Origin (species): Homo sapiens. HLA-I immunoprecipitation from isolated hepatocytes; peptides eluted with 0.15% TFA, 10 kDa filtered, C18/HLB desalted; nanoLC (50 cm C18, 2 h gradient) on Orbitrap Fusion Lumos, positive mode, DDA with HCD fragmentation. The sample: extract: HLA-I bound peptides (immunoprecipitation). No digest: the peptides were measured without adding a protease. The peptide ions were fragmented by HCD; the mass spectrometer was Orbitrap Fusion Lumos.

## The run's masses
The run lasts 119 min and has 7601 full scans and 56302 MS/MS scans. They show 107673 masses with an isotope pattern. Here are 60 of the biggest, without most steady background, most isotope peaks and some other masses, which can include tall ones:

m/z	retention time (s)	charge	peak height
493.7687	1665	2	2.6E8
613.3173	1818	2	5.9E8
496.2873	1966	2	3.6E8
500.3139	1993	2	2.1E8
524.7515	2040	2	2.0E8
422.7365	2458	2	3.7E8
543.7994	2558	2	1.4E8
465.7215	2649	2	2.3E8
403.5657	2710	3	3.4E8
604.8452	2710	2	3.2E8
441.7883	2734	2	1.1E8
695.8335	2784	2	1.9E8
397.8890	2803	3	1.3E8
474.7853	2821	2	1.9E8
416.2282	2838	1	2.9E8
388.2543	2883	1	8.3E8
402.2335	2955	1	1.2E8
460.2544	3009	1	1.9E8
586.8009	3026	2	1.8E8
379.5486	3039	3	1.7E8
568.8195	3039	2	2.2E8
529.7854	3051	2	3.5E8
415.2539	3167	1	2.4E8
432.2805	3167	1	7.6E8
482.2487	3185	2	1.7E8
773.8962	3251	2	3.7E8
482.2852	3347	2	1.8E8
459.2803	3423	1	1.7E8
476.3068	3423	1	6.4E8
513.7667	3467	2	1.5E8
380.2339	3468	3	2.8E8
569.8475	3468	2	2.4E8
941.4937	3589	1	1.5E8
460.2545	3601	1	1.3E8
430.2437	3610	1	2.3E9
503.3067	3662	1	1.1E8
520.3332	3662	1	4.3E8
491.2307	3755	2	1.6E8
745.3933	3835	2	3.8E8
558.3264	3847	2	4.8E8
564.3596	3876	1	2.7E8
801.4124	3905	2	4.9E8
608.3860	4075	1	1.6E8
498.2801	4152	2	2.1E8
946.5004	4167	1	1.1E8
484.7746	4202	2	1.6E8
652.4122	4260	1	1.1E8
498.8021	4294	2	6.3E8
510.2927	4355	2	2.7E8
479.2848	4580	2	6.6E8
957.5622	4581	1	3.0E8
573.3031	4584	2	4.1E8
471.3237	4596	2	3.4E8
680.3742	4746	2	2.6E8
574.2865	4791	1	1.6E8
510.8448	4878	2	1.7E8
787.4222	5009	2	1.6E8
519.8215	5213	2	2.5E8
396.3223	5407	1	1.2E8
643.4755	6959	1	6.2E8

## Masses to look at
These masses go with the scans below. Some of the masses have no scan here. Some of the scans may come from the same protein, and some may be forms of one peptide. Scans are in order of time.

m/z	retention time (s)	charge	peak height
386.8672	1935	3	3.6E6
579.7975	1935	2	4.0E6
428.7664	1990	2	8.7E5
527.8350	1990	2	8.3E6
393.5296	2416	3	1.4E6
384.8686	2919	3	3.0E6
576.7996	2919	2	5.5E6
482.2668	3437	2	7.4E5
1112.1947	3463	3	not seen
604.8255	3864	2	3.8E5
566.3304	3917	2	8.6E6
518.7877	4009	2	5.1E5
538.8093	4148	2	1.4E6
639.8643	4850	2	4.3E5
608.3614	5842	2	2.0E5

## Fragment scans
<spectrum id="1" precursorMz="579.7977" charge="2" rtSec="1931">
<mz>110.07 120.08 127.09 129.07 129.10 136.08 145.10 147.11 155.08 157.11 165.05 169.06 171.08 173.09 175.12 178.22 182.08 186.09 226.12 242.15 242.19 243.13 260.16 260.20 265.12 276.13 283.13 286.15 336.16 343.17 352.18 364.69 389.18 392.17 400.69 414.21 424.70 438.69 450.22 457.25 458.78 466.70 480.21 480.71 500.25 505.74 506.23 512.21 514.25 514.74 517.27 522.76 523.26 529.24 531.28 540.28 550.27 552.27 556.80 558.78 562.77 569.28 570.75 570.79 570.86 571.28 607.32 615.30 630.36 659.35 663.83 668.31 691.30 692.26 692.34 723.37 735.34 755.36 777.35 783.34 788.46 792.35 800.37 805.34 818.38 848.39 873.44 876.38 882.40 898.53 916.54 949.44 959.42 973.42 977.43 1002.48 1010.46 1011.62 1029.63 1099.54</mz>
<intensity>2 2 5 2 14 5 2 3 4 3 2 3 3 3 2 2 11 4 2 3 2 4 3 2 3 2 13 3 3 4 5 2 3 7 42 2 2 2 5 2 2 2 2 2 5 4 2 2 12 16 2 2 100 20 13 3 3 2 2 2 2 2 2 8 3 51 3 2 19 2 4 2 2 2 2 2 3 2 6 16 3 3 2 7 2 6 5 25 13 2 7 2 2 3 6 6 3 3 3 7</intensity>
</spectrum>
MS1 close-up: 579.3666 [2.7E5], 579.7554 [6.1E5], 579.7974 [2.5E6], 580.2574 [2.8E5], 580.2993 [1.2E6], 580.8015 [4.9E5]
Fragment ions: y2-18 (242.15); y2-17 (243.13); y2 (260.16); b2 (286.15); b5(2+) (343.17); b6-17(2+) (392.17); b6(2+) (400.69); b3 (414.21); b7(2+) (450.22); b8-17(2+) (505.74); b4-17 (512.21); b8(2+) (514.25); b4 (529.24); precursor-18(2+) (570.79); precursor-17(2+) (571.28); y5 (630.36); b5-17 (668.31); b6-17 (783.34); b6 (800.37); y7 (873.44); b7-17 (882.40); y8 (1002.48); b8-17 (1010.46)
First choice: REQDRDVQL, probability 99%
From: tRNA 2'-phosphotransferase 1 (TRPT1, Q86TN4)

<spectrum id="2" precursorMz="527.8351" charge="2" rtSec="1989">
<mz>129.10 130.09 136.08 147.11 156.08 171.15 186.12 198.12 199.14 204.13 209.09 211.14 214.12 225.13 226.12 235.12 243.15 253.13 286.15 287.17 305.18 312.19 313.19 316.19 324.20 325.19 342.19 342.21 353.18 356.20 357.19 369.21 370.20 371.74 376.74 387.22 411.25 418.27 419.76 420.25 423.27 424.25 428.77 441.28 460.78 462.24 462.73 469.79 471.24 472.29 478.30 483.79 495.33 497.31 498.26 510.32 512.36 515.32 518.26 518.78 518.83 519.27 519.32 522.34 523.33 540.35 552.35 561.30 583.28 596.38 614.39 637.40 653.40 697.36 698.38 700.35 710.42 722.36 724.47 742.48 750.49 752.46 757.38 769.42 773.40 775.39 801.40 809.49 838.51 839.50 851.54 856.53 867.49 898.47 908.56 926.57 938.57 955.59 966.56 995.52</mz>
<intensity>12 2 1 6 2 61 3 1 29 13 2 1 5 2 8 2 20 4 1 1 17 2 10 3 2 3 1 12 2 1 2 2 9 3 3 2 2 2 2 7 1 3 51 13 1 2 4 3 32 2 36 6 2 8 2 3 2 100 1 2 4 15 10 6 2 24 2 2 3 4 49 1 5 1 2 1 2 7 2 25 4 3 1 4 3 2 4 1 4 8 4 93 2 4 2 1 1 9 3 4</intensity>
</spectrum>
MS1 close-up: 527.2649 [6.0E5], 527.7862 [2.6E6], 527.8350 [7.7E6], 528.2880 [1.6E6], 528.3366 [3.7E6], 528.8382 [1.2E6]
Fragment ions: y1-18 (129.10); y1-17 (130.09); y1 (147.11); a2 (171.15); y2-18 (186.12); b2 (199.14); y2 (204.13); PL internal (211.14); VN internal (214.12); NK internal (243.15); y3-18 (287.17); y3 (305.18); PLT internal (312.19); b3 (313.19); VNK internal (342.21); PLTG internal (369.21); y7(2+) (371.74); y4 (418.27); y8-18(2+) (419.76); y8-17(2+) (420.25); b4-18 (423.27); b4-17 (424.25); y8(2+) (428.77); b4 (441.28); y9-17(2+) (469.79); y9(2+) (478.30); y5-18 (497.31); a5 (512.36); y5 (515.32); precursor-18(2+) (518.83); precursor-17(2+) (519.32); b5-18 (522.34); b5-17 (523.33); b5 (540.35); y6-18 (596.38); y6 (614.39); b6 (637.40); y7-18 (724.47); y7 (742.48); b7 (750.49); y8-18 (838.51); y8-17 (839.50); b8 (851.54); y8 (856.53); b9 (908.56); y9-17 (938.57); y9 (955.59)
First choice: VVNKVPLTGK, probability 99%
From: Transmembrane protein 263 (TMEM263, Q8WUH6)
Probably mixed in: REAPERPSL [z=2] - b2 (286.15); y3 (316.19); b3 (357.19); y4 (472.29); b5 (583.28); y6 (698.38); y7 (769.42); y8 (898.47)

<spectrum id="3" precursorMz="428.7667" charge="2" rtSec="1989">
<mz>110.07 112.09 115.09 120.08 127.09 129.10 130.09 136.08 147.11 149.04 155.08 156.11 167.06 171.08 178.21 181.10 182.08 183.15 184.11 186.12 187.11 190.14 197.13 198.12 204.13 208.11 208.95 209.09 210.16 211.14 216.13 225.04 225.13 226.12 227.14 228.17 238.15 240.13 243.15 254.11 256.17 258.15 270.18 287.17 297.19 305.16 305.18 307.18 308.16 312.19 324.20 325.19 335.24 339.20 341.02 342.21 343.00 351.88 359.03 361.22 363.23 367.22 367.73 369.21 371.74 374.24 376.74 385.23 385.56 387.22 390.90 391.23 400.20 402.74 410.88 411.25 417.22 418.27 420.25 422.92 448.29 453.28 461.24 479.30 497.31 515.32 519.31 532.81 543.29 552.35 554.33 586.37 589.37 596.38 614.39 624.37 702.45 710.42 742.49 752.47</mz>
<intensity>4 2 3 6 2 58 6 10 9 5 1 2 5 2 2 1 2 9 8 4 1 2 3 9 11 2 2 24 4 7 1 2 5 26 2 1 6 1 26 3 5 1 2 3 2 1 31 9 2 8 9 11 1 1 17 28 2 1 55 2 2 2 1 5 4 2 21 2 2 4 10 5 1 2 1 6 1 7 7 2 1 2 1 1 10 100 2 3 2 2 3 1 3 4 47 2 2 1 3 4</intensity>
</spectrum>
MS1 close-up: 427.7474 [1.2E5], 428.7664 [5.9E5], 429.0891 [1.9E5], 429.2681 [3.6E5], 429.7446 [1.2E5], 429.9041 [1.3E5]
Compared with scan 2, the neutral mass is about 198.14 Da lighter. Recurring here: that scan's y1, y2, y3, y4, y5, y6, y7 and y7(2+). Shifted by that mass: scan 2's b4 to 243.15 (b2 here), b5 to 342.21 (b3 here), b7 to 552.35 (b5 here), b9 to 710.42 (b7 here).
Fragment ions: y1-18 (129.10); y1-17 (130.09); y1 (147.11); PL-28 internal (183.15); y2-18 (186.12); y2-17 (187.11); VP internal (197.13); y2 (204.13); PL internal (211.14); b2-18 (225.13); b2-17 (226.12); KV internal (228.17); b2 (243.15); y3-18 (287.17); y3 (305.18); PLT internal (312.19); b3-18 (324.20); b3-17 (325.19); b3 (342.21); y7-17(2+) (363.23); PLTG internal (369.21); y7(2+) (371.74); y4 (418.27); precursor-17(2+) (420.25); y5-18 (497.31); y5 (515.32); b5 (552.35); y6-18 (596.38); y6 (614.39); b7 (710.42); y7 (742.49)
First choice: NKVPLTGK, probability 99%
From: Transmembrane protein 263 (TMEM263, Q8WUH6)

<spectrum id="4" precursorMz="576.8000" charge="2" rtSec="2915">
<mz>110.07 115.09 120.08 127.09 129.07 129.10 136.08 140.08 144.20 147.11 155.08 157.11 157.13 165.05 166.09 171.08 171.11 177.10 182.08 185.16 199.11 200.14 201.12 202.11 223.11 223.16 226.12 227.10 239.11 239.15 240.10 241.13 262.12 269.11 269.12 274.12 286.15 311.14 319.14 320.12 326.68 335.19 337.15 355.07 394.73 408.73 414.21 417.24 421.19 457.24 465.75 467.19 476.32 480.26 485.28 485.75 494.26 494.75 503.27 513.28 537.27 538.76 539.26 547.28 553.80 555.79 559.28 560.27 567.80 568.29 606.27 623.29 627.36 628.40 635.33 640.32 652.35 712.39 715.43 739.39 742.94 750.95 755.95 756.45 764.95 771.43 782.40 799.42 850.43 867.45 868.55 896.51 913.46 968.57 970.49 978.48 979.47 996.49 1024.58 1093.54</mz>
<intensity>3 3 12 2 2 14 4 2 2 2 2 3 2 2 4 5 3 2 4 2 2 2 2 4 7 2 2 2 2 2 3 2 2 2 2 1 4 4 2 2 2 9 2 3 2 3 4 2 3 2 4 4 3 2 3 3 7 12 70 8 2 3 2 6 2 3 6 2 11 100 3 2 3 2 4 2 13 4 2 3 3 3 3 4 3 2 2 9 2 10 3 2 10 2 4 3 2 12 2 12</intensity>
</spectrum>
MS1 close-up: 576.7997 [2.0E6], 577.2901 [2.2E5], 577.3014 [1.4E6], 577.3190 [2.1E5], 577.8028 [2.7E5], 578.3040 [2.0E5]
Fragment ions: F immonium (120.08); y1 (166.09); y2 (223.11); FN internal (262.12); b2-17 (269.12); b2 (286.15); y3-18 (319.14); y3-17 (320.12); b5-17(2+) (326.68); b5(2+) (335.19); y3 (337.15); b6(2+) (408.73); b3 (414.21); b7-17(2+) (457.24); b7(2+) (465.75); y4-17 (467.19); a4 (485.28); b8-17(2+) (485.75); b8(2+) (494.26); b4 (513.28); precursor-18(2+) (567.80); precursor-17(2+) (568.29); y5-17 (623.29); y5 (640.32); b5-17 (652.35); y6 (739.39); b6-17 (799.42); y7-17 (850.43); y7 (867.45); b7-17 (913.46); b8-17 (970.49); y8-18 (978.48); y8-17 (979.47); y8 (996.49)
First choice: REQVRFNGF, probability 99%
From: Membrane-bound transcription factor site-2 protease (MBTPS2, O43462)

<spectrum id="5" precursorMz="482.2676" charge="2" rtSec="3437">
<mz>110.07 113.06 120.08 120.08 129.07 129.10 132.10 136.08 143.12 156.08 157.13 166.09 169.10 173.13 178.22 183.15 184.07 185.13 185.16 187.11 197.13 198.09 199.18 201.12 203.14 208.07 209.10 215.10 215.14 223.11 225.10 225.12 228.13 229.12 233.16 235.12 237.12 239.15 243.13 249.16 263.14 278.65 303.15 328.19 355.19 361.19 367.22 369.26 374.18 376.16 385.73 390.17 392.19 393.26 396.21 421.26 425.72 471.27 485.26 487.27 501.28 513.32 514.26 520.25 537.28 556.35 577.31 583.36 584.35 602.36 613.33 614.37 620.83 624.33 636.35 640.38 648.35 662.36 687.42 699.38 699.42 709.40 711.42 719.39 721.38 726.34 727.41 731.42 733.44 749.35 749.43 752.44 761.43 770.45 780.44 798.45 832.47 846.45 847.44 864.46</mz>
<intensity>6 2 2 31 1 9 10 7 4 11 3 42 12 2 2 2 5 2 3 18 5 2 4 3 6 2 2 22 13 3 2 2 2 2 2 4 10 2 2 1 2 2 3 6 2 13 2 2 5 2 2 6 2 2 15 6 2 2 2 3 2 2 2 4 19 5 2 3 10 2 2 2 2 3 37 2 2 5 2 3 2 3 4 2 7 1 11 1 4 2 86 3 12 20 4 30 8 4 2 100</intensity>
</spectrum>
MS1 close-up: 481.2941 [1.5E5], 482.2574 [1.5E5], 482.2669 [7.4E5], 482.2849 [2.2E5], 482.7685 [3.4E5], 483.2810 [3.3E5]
Fragment ions: F immonium (120.08); y1 (166.09); a2 (187.11); DL-28 internal (201.12); b2 (215.10); DL internal (229.12); y2 (237.12); b3 (328.19); LVR internal (369.26); y5-17 (520.25); y5 (537.28); b5 (583.36); y6 (636.35); b6 (640.38); b7-18 (709.40); b7 (727.41); y7-18 (731.42); y7 (749.43); a8 (770.45); b8-18 (780.44); b8 (798.45); y8-18 (846.45); y8-17 (847.44); y8 (864.46)
First choice: VDLVRGSAF, probability 99%
From: Protein PHTF2 (PHTF2, Q8N3S3)

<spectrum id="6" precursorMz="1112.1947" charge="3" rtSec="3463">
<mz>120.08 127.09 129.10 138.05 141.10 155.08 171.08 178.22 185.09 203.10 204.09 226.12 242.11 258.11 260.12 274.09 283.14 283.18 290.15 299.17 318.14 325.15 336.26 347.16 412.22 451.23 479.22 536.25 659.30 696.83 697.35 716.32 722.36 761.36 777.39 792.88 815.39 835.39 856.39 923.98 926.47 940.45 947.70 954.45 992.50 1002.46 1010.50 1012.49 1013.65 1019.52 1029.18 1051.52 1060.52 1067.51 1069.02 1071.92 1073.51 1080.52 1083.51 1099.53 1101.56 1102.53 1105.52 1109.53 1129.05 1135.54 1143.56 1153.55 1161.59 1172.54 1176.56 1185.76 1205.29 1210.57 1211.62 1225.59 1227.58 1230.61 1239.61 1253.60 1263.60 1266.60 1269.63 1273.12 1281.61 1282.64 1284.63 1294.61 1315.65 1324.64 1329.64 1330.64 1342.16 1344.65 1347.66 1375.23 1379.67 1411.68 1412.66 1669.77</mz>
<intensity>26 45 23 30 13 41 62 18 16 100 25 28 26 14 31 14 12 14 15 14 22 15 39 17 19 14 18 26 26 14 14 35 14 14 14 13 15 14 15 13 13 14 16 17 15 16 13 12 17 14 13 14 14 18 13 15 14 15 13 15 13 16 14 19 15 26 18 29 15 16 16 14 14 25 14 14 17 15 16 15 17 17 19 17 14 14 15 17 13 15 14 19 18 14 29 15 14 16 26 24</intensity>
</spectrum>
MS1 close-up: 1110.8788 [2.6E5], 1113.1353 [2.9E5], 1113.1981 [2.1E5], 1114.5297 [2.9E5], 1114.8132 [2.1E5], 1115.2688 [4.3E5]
Fragment ions: no ion series assigned
First choice: none found

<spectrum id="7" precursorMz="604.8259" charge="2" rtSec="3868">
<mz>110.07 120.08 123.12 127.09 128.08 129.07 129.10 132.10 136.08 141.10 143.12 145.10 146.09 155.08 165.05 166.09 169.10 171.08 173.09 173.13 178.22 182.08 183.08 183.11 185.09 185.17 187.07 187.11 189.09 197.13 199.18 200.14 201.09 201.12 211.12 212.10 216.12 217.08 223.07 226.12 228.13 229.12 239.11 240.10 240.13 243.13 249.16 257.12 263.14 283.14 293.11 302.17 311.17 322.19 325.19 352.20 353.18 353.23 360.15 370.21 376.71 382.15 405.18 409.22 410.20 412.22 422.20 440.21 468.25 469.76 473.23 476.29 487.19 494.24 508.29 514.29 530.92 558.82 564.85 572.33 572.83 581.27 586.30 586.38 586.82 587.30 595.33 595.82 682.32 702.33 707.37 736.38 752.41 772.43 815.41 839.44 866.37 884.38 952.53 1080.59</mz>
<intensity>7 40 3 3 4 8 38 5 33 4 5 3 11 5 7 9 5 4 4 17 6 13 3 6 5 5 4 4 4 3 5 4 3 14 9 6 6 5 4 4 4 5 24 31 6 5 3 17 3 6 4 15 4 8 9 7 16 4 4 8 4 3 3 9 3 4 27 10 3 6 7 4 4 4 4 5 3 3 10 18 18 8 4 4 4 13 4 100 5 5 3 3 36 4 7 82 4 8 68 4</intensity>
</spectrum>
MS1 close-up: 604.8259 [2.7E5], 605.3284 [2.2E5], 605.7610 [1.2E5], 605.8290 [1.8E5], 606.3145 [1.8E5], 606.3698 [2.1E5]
Fragment ions: F immonium (120.08); Y immonium (136.08); LS-28 internal (173.13); y1 (182.08); LS-18 internal (183.11); PV internal (197.13); LS internal (201.12); b2-18 (239.11); b2-17 (240.10); b2 (257.12); b3-18 (352.20); b3-17 (353.18); PVR internal (353.23); b3 (370.21); y6(2+) (376.71); y3 (409.22); b4-17 (440.21); b8-18(2+) (469.76); y4 (508.29); b9(2+) (514.29); b5-18 (586.30); precursor-18(2+) (595.82); y6 (752.41); y7 (839.44); y8 (952.53); y9 (1080.59)
First choice: QQLSFPVRAY, probability 99%
From: Membrane-bound transcription factor site-2 protease (MBTPS2, O43462)

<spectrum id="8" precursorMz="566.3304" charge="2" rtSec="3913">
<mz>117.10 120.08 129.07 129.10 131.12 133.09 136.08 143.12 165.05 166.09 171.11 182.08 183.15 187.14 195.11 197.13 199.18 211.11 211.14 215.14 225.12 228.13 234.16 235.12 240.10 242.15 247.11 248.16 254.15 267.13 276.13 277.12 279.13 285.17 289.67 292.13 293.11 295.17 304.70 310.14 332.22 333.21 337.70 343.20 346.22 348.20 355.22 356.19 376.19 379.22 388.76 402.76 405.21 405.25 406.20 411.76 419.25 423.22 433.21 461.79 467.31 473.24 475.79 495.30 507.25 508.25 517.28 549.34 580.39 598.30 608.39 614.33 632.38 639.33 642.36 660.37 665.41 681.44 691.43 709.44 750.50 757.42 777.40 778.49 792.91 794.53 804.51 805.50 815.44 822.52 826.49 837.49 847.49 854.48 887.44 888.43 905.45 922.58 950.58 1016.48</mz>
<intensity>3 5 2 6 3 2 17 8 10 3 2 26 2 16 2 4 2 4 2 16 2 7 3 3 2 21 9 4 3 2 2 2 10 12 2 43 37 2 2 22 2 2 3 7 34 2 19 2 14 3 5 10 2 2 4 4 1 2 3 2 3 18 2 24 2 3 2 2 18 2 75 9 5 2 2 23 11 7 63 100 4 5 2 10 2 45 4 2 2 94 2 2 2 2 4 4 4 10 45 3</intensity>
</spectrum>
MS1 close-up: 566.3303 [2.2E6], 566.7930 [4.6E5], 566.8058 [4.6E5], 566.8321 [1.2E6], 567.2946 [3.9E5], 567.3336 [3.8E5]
Fragment ions: Y immonium (136.08); y1 (182.08); PL-28 internal (183.15); IT-28 internal (187.14); IT-18 internal (197.13); PL internal (211.14); IT internal (215.14); LQ internal (242.15); b4(2+) (248.16); b2 (285.17); y2-18 (292.13); y2-17 (293.11); b5(2+) (304.70); y2 (310.14); TLQ internal (343.20); b6-18(2+) (346.22); b6(2+) (355.22); b7-18(2+) (402.76); y3-18 (405.21); y3-17 (406.20); b7(2+) (411.76); y3 (423.22); a4 (467.31); b8(2+) (475.79); b4 (495.30); y4-17 (507.25); a5 (580.39); b5 (608.39); a6 (681.44); b6-18 (691.43); b6 (709.44); a7 (794.53); b7-18 (804.51); b7 (822.52); y7 (847.49); a8 (922.58); b8 (950.58)
First choice: RQPLITLQY, probability 99%
From: Vacuole membrane protein 1 (VMP1, Q96GC9)
Probably mixed in: VQQYPHITF [z=2] - y1 (166.09); b2 (228.13); y2 (267.13); b3 (356.19); y4 (517.28); y5 (614.33); y6 (777.40); y7 (905.45)

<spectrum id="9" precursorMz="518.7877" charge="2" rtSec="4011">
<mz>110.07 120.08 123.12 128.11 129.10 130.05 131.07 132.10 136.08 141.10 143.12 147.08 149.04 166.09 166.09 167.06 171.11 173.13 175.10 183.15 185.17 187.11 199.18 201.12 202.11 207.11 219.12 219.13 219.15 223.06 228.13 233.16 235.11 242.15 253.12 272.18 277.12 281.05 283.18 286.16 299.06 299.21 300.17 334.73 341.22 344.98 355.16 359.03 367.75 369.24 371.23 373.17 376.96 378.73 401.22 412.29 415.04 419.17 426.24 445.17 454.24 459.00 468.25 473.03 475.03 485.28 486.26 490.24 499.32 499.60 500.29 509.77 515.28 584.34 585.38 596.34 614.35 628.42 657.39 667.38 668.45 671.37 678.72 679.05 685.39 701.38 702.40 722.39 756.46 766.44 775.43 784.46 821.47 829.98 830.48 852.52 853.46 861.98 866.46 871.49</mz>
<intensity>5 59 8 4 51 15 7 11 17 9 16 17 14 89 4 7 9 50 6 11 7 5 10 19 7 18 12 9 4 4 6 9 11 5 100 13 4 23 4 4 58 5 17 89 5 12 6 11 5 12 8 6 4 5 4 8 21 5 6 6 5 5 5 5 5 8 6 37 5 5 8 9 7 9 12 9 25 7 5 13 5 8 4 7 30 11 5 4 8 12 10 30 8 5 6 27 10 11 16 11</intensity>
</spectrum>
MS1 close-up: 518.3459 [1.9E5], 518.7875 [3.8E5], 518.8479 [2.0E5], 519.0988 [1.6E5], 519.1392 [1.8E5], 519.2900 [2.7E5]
Fragment ions: F immonium (120.08); a2 (143.12); y1 (166.09); b2 (171.11); y2-18 (235.11); y2 (253.12); b3 (299.21); GDTV internal (373.17); b4 (412.29); b6 (584.34); b7-18 (667.38); b7 (685.39); a8 (756.46); b8-18 (766.44); b8 (784.46); y8 (866.46); b9 (871.49)
First choice: GLKIGDTVSF, probability 99%
From: Integrin beta-3 (ITGB3, P05106)

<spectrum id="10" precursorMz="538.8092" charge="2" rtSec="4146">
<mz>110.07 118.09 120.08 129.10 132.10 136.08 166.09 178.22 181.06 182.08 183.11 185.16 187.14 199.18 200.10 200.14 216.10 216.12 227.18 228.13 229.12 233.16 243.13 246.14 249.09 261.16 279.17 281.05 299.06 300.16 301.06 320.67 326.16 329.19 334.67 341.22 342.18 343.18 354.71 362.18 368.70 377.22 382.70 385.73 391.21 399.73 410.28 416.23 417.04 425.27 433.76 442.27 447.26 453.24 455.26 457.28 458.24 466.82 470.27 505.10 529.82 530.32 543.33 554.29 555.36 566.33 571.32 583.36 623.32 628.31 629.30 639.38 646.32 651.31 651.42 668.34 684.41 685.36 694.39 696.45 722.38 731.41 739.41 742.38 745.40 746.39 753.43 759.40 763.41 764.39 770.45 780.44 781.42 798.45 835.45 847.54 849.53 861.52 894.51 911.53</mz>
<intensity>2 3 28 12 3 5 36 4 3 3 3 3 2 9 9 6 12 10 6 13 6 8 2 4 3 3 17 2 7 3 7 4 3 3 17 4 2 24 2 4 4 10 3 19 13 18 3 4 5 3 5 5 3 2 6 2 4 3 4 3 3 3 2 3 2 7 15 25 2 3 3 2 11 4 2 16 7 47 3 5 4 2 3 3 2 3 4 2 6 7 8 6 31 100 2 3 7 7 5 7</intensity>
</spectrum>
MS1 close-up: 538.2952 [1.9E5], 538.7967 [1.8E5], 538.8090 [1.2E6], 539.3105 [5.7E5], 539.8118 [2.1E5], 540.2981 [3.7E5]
Fragment ions: F immonium (120.08); y1 (166.09); LI-28 internal (199.18); NI-28 internal (200.14); b2 (216.10); LI internal (227.18); NI internal (228.13); y2-18 (261.16); y2 (279.17); b6-17(2+) (334.67); INL internal (341.22); NIN internal (342.18); b6(2+) (343.18); b7-17(2+) (391.21); b7(2+) (399.73); b8-18(2+) (447.26); NINL internal (455.26); b4 (458.24); KNIN internal (470.27); a5 (543.33); b5-17 (554.29); b5 (571.32); b6-17 (668.34); b6 (685.36); a7 (770.45); b7-18 (780.44); b7-17 (781.42); b7 (798.45); y7 (861.52); b8-17 (894.51); b8 (911.53)
First choice: SQKNINLIF, probability 99%
From: Integrin beta-3 (ITGB3, P05106)

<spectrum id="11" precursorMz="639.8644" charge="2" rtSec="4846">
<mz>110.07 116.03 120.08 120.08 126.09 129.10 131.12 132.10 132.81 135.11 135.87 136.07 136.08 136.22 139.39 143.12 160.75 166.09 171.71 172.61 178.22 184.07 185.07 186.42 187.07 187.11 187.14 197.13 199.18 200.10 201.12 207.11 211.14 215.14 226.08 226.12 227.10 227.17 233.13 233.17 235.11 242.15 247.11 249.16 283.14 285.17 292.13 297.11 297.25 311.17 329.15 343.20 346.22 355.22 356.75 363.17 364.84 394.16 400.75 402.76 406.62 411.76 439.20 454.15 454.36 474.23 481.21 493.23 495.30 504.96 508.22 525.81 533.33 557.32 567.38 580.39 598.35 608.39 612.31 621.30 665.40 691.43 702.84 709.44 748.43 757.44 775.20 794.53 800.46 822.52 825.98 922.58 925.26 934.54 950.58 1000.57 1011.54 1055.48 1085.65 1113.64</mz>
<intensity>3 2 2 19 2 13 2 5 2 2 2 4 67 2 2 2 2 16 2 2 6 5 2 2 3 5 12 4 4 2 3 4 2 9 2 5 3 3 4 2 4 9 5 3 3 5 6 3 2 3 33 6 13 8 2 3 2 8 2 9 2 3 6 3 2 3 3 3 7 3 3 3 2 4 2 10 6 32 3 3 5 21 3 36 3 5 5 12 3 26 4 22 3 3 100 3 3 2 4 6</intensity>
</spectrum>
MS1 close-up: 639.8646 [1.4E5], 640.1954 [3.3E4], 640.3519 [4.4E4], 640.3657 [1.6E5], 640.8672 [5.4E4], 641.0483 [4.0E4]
Against scan 8, this peptide measures about 147.07 Da heavier. Shared peaks include that scan's b2, b4, b5, b6, b6(2+), b7, b7(2+) and b8. Moved by the same mass: that scan's y1 to 329.15 (y2 here).
Fragment ions: F immonium (120.08); Y immonium (136.08); y1 (166.09); IT-28 internal (187.14); IT-18 internal (197.13); LI-28 internal (199.18); PL internal (211.14); IT internal (215.14); QP internal (226.12); LI internal (227.17); LQ internal (242.15); b2 (285.17); QY internal (292.13); y2 (329.15); TLQ internal (343.20); b6-18(2+) (346.22); b6(2+) (355.22); b7-18(2+) (402.76); b7(2+) (411.76); y3-18 (439.20); b4 (495.30); b9(2+) (557.32); a5 (580.39); b5 (608.39); b6-18 (691.43); b6 (709.44); a7 (794.53); b7 (822.52); a8 (922.58); b8 (950.58); a9 (1085.65); b9 (1113.64)
First choice: RQPLITLQYF, probability 99%
From: Vacuole membrane protein 1 (VMP1, Q96GC9)

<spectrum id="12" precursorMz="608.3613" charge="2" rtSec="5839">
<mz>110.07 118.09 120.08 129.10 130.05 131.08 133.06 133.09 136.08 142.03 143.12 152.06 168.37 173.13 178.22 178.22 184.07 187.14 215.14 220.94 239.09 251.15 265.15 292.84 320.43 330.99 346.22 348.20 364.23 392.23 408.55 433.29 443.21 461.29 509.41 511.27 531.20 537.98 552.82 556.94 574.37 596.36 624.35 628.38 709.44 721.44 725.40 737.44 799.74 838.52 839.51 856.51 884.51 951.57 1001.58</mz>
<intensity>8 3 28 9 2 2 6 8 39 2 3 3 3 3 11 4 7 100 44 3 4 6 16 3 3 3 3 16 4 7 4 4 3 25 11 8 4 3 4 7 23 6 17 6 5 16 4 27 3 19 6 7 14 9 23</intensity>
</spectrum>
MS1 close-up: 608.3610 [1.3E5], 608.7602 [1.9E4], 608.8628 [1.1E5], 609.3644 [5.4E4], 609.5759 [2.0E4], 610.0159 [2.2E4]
Fragment ions: H immonium (110.07); y1 (118.09); F immonium (120.08); Y immonium (136.08); a2 (187.14); b2 (215.14); LH internal (251.15); y2 (265.15); PLH internal (348.20); LHI internal (364.23); PLHI internal (461.29); YPLH internal (511.27); PLHIL internal (574.37); y5 (628.38); PLHILF internal (721.44); b6 (725.40); y7 (838.52); b8 (951.57); y8 (1001.58)
First choice: TLYPLHILFV, probability 99%
From: AP-1 complex subunit beta-1 (AP1B1, Q10567)

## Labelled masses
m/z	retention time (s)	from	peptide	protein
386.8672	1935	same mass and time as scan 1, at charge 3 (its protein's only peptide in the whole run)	REQDRDVQL	TRPT1 (rests on one peptide)
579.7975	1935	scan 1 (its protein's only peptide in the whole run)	REQDRDVQL	TRPT1 (rests on one peptide)
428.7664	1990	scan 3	NKVPLTGK	TMEM263
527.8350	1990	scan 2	VVNKVPLTGK	TMEM263
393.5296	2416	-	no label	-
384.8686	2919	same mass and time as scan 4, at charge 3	REQVRFNGF	MBTPS2
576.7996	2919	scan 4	REQVRFNGF	MBTPS2
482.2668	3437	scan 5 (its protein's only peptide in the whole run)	VDLVRGSAF	PHTF2 (rests on one peptide)
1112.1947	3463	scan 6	no label	-
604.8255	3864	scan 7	QQLSFPVRAY	MBTPS2
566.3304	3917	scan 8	RQPLITLQY	VMP1
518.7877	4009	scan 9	GLKIGDTVSF	ITGB3
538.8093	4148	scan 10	SQKNINLIF	ITGB3
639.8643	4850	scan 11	RQPLITLQYF	VMP1
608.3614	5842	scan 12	TLYPLHILFV	AP1B1

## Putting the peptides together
- Scans 2 and 3: 2 peptides of Transmembrane protein 263 (TMEM263, Q8WUH6). These scans cover residues 101-110 of its 116 residues.
- Scans 4 and 7: 2 peptides of Membrane-bound transcription factor site-2 protease (MBTPS2, O43462). These scans cover residues 181-189 and 316-325 of its 519 residues.
- Scans 8 and 11: 2 peptides of Vacuole membrane protein 1 (VMP1, Q96GC9). These scans cover residues 48-57 of its 406 residues.
- Scans 9 and 10: 2 peptides of Integrin beta-3 (ITGB3, P05106). These scans cover residues 326-334 and 414-423 of its 788 residues.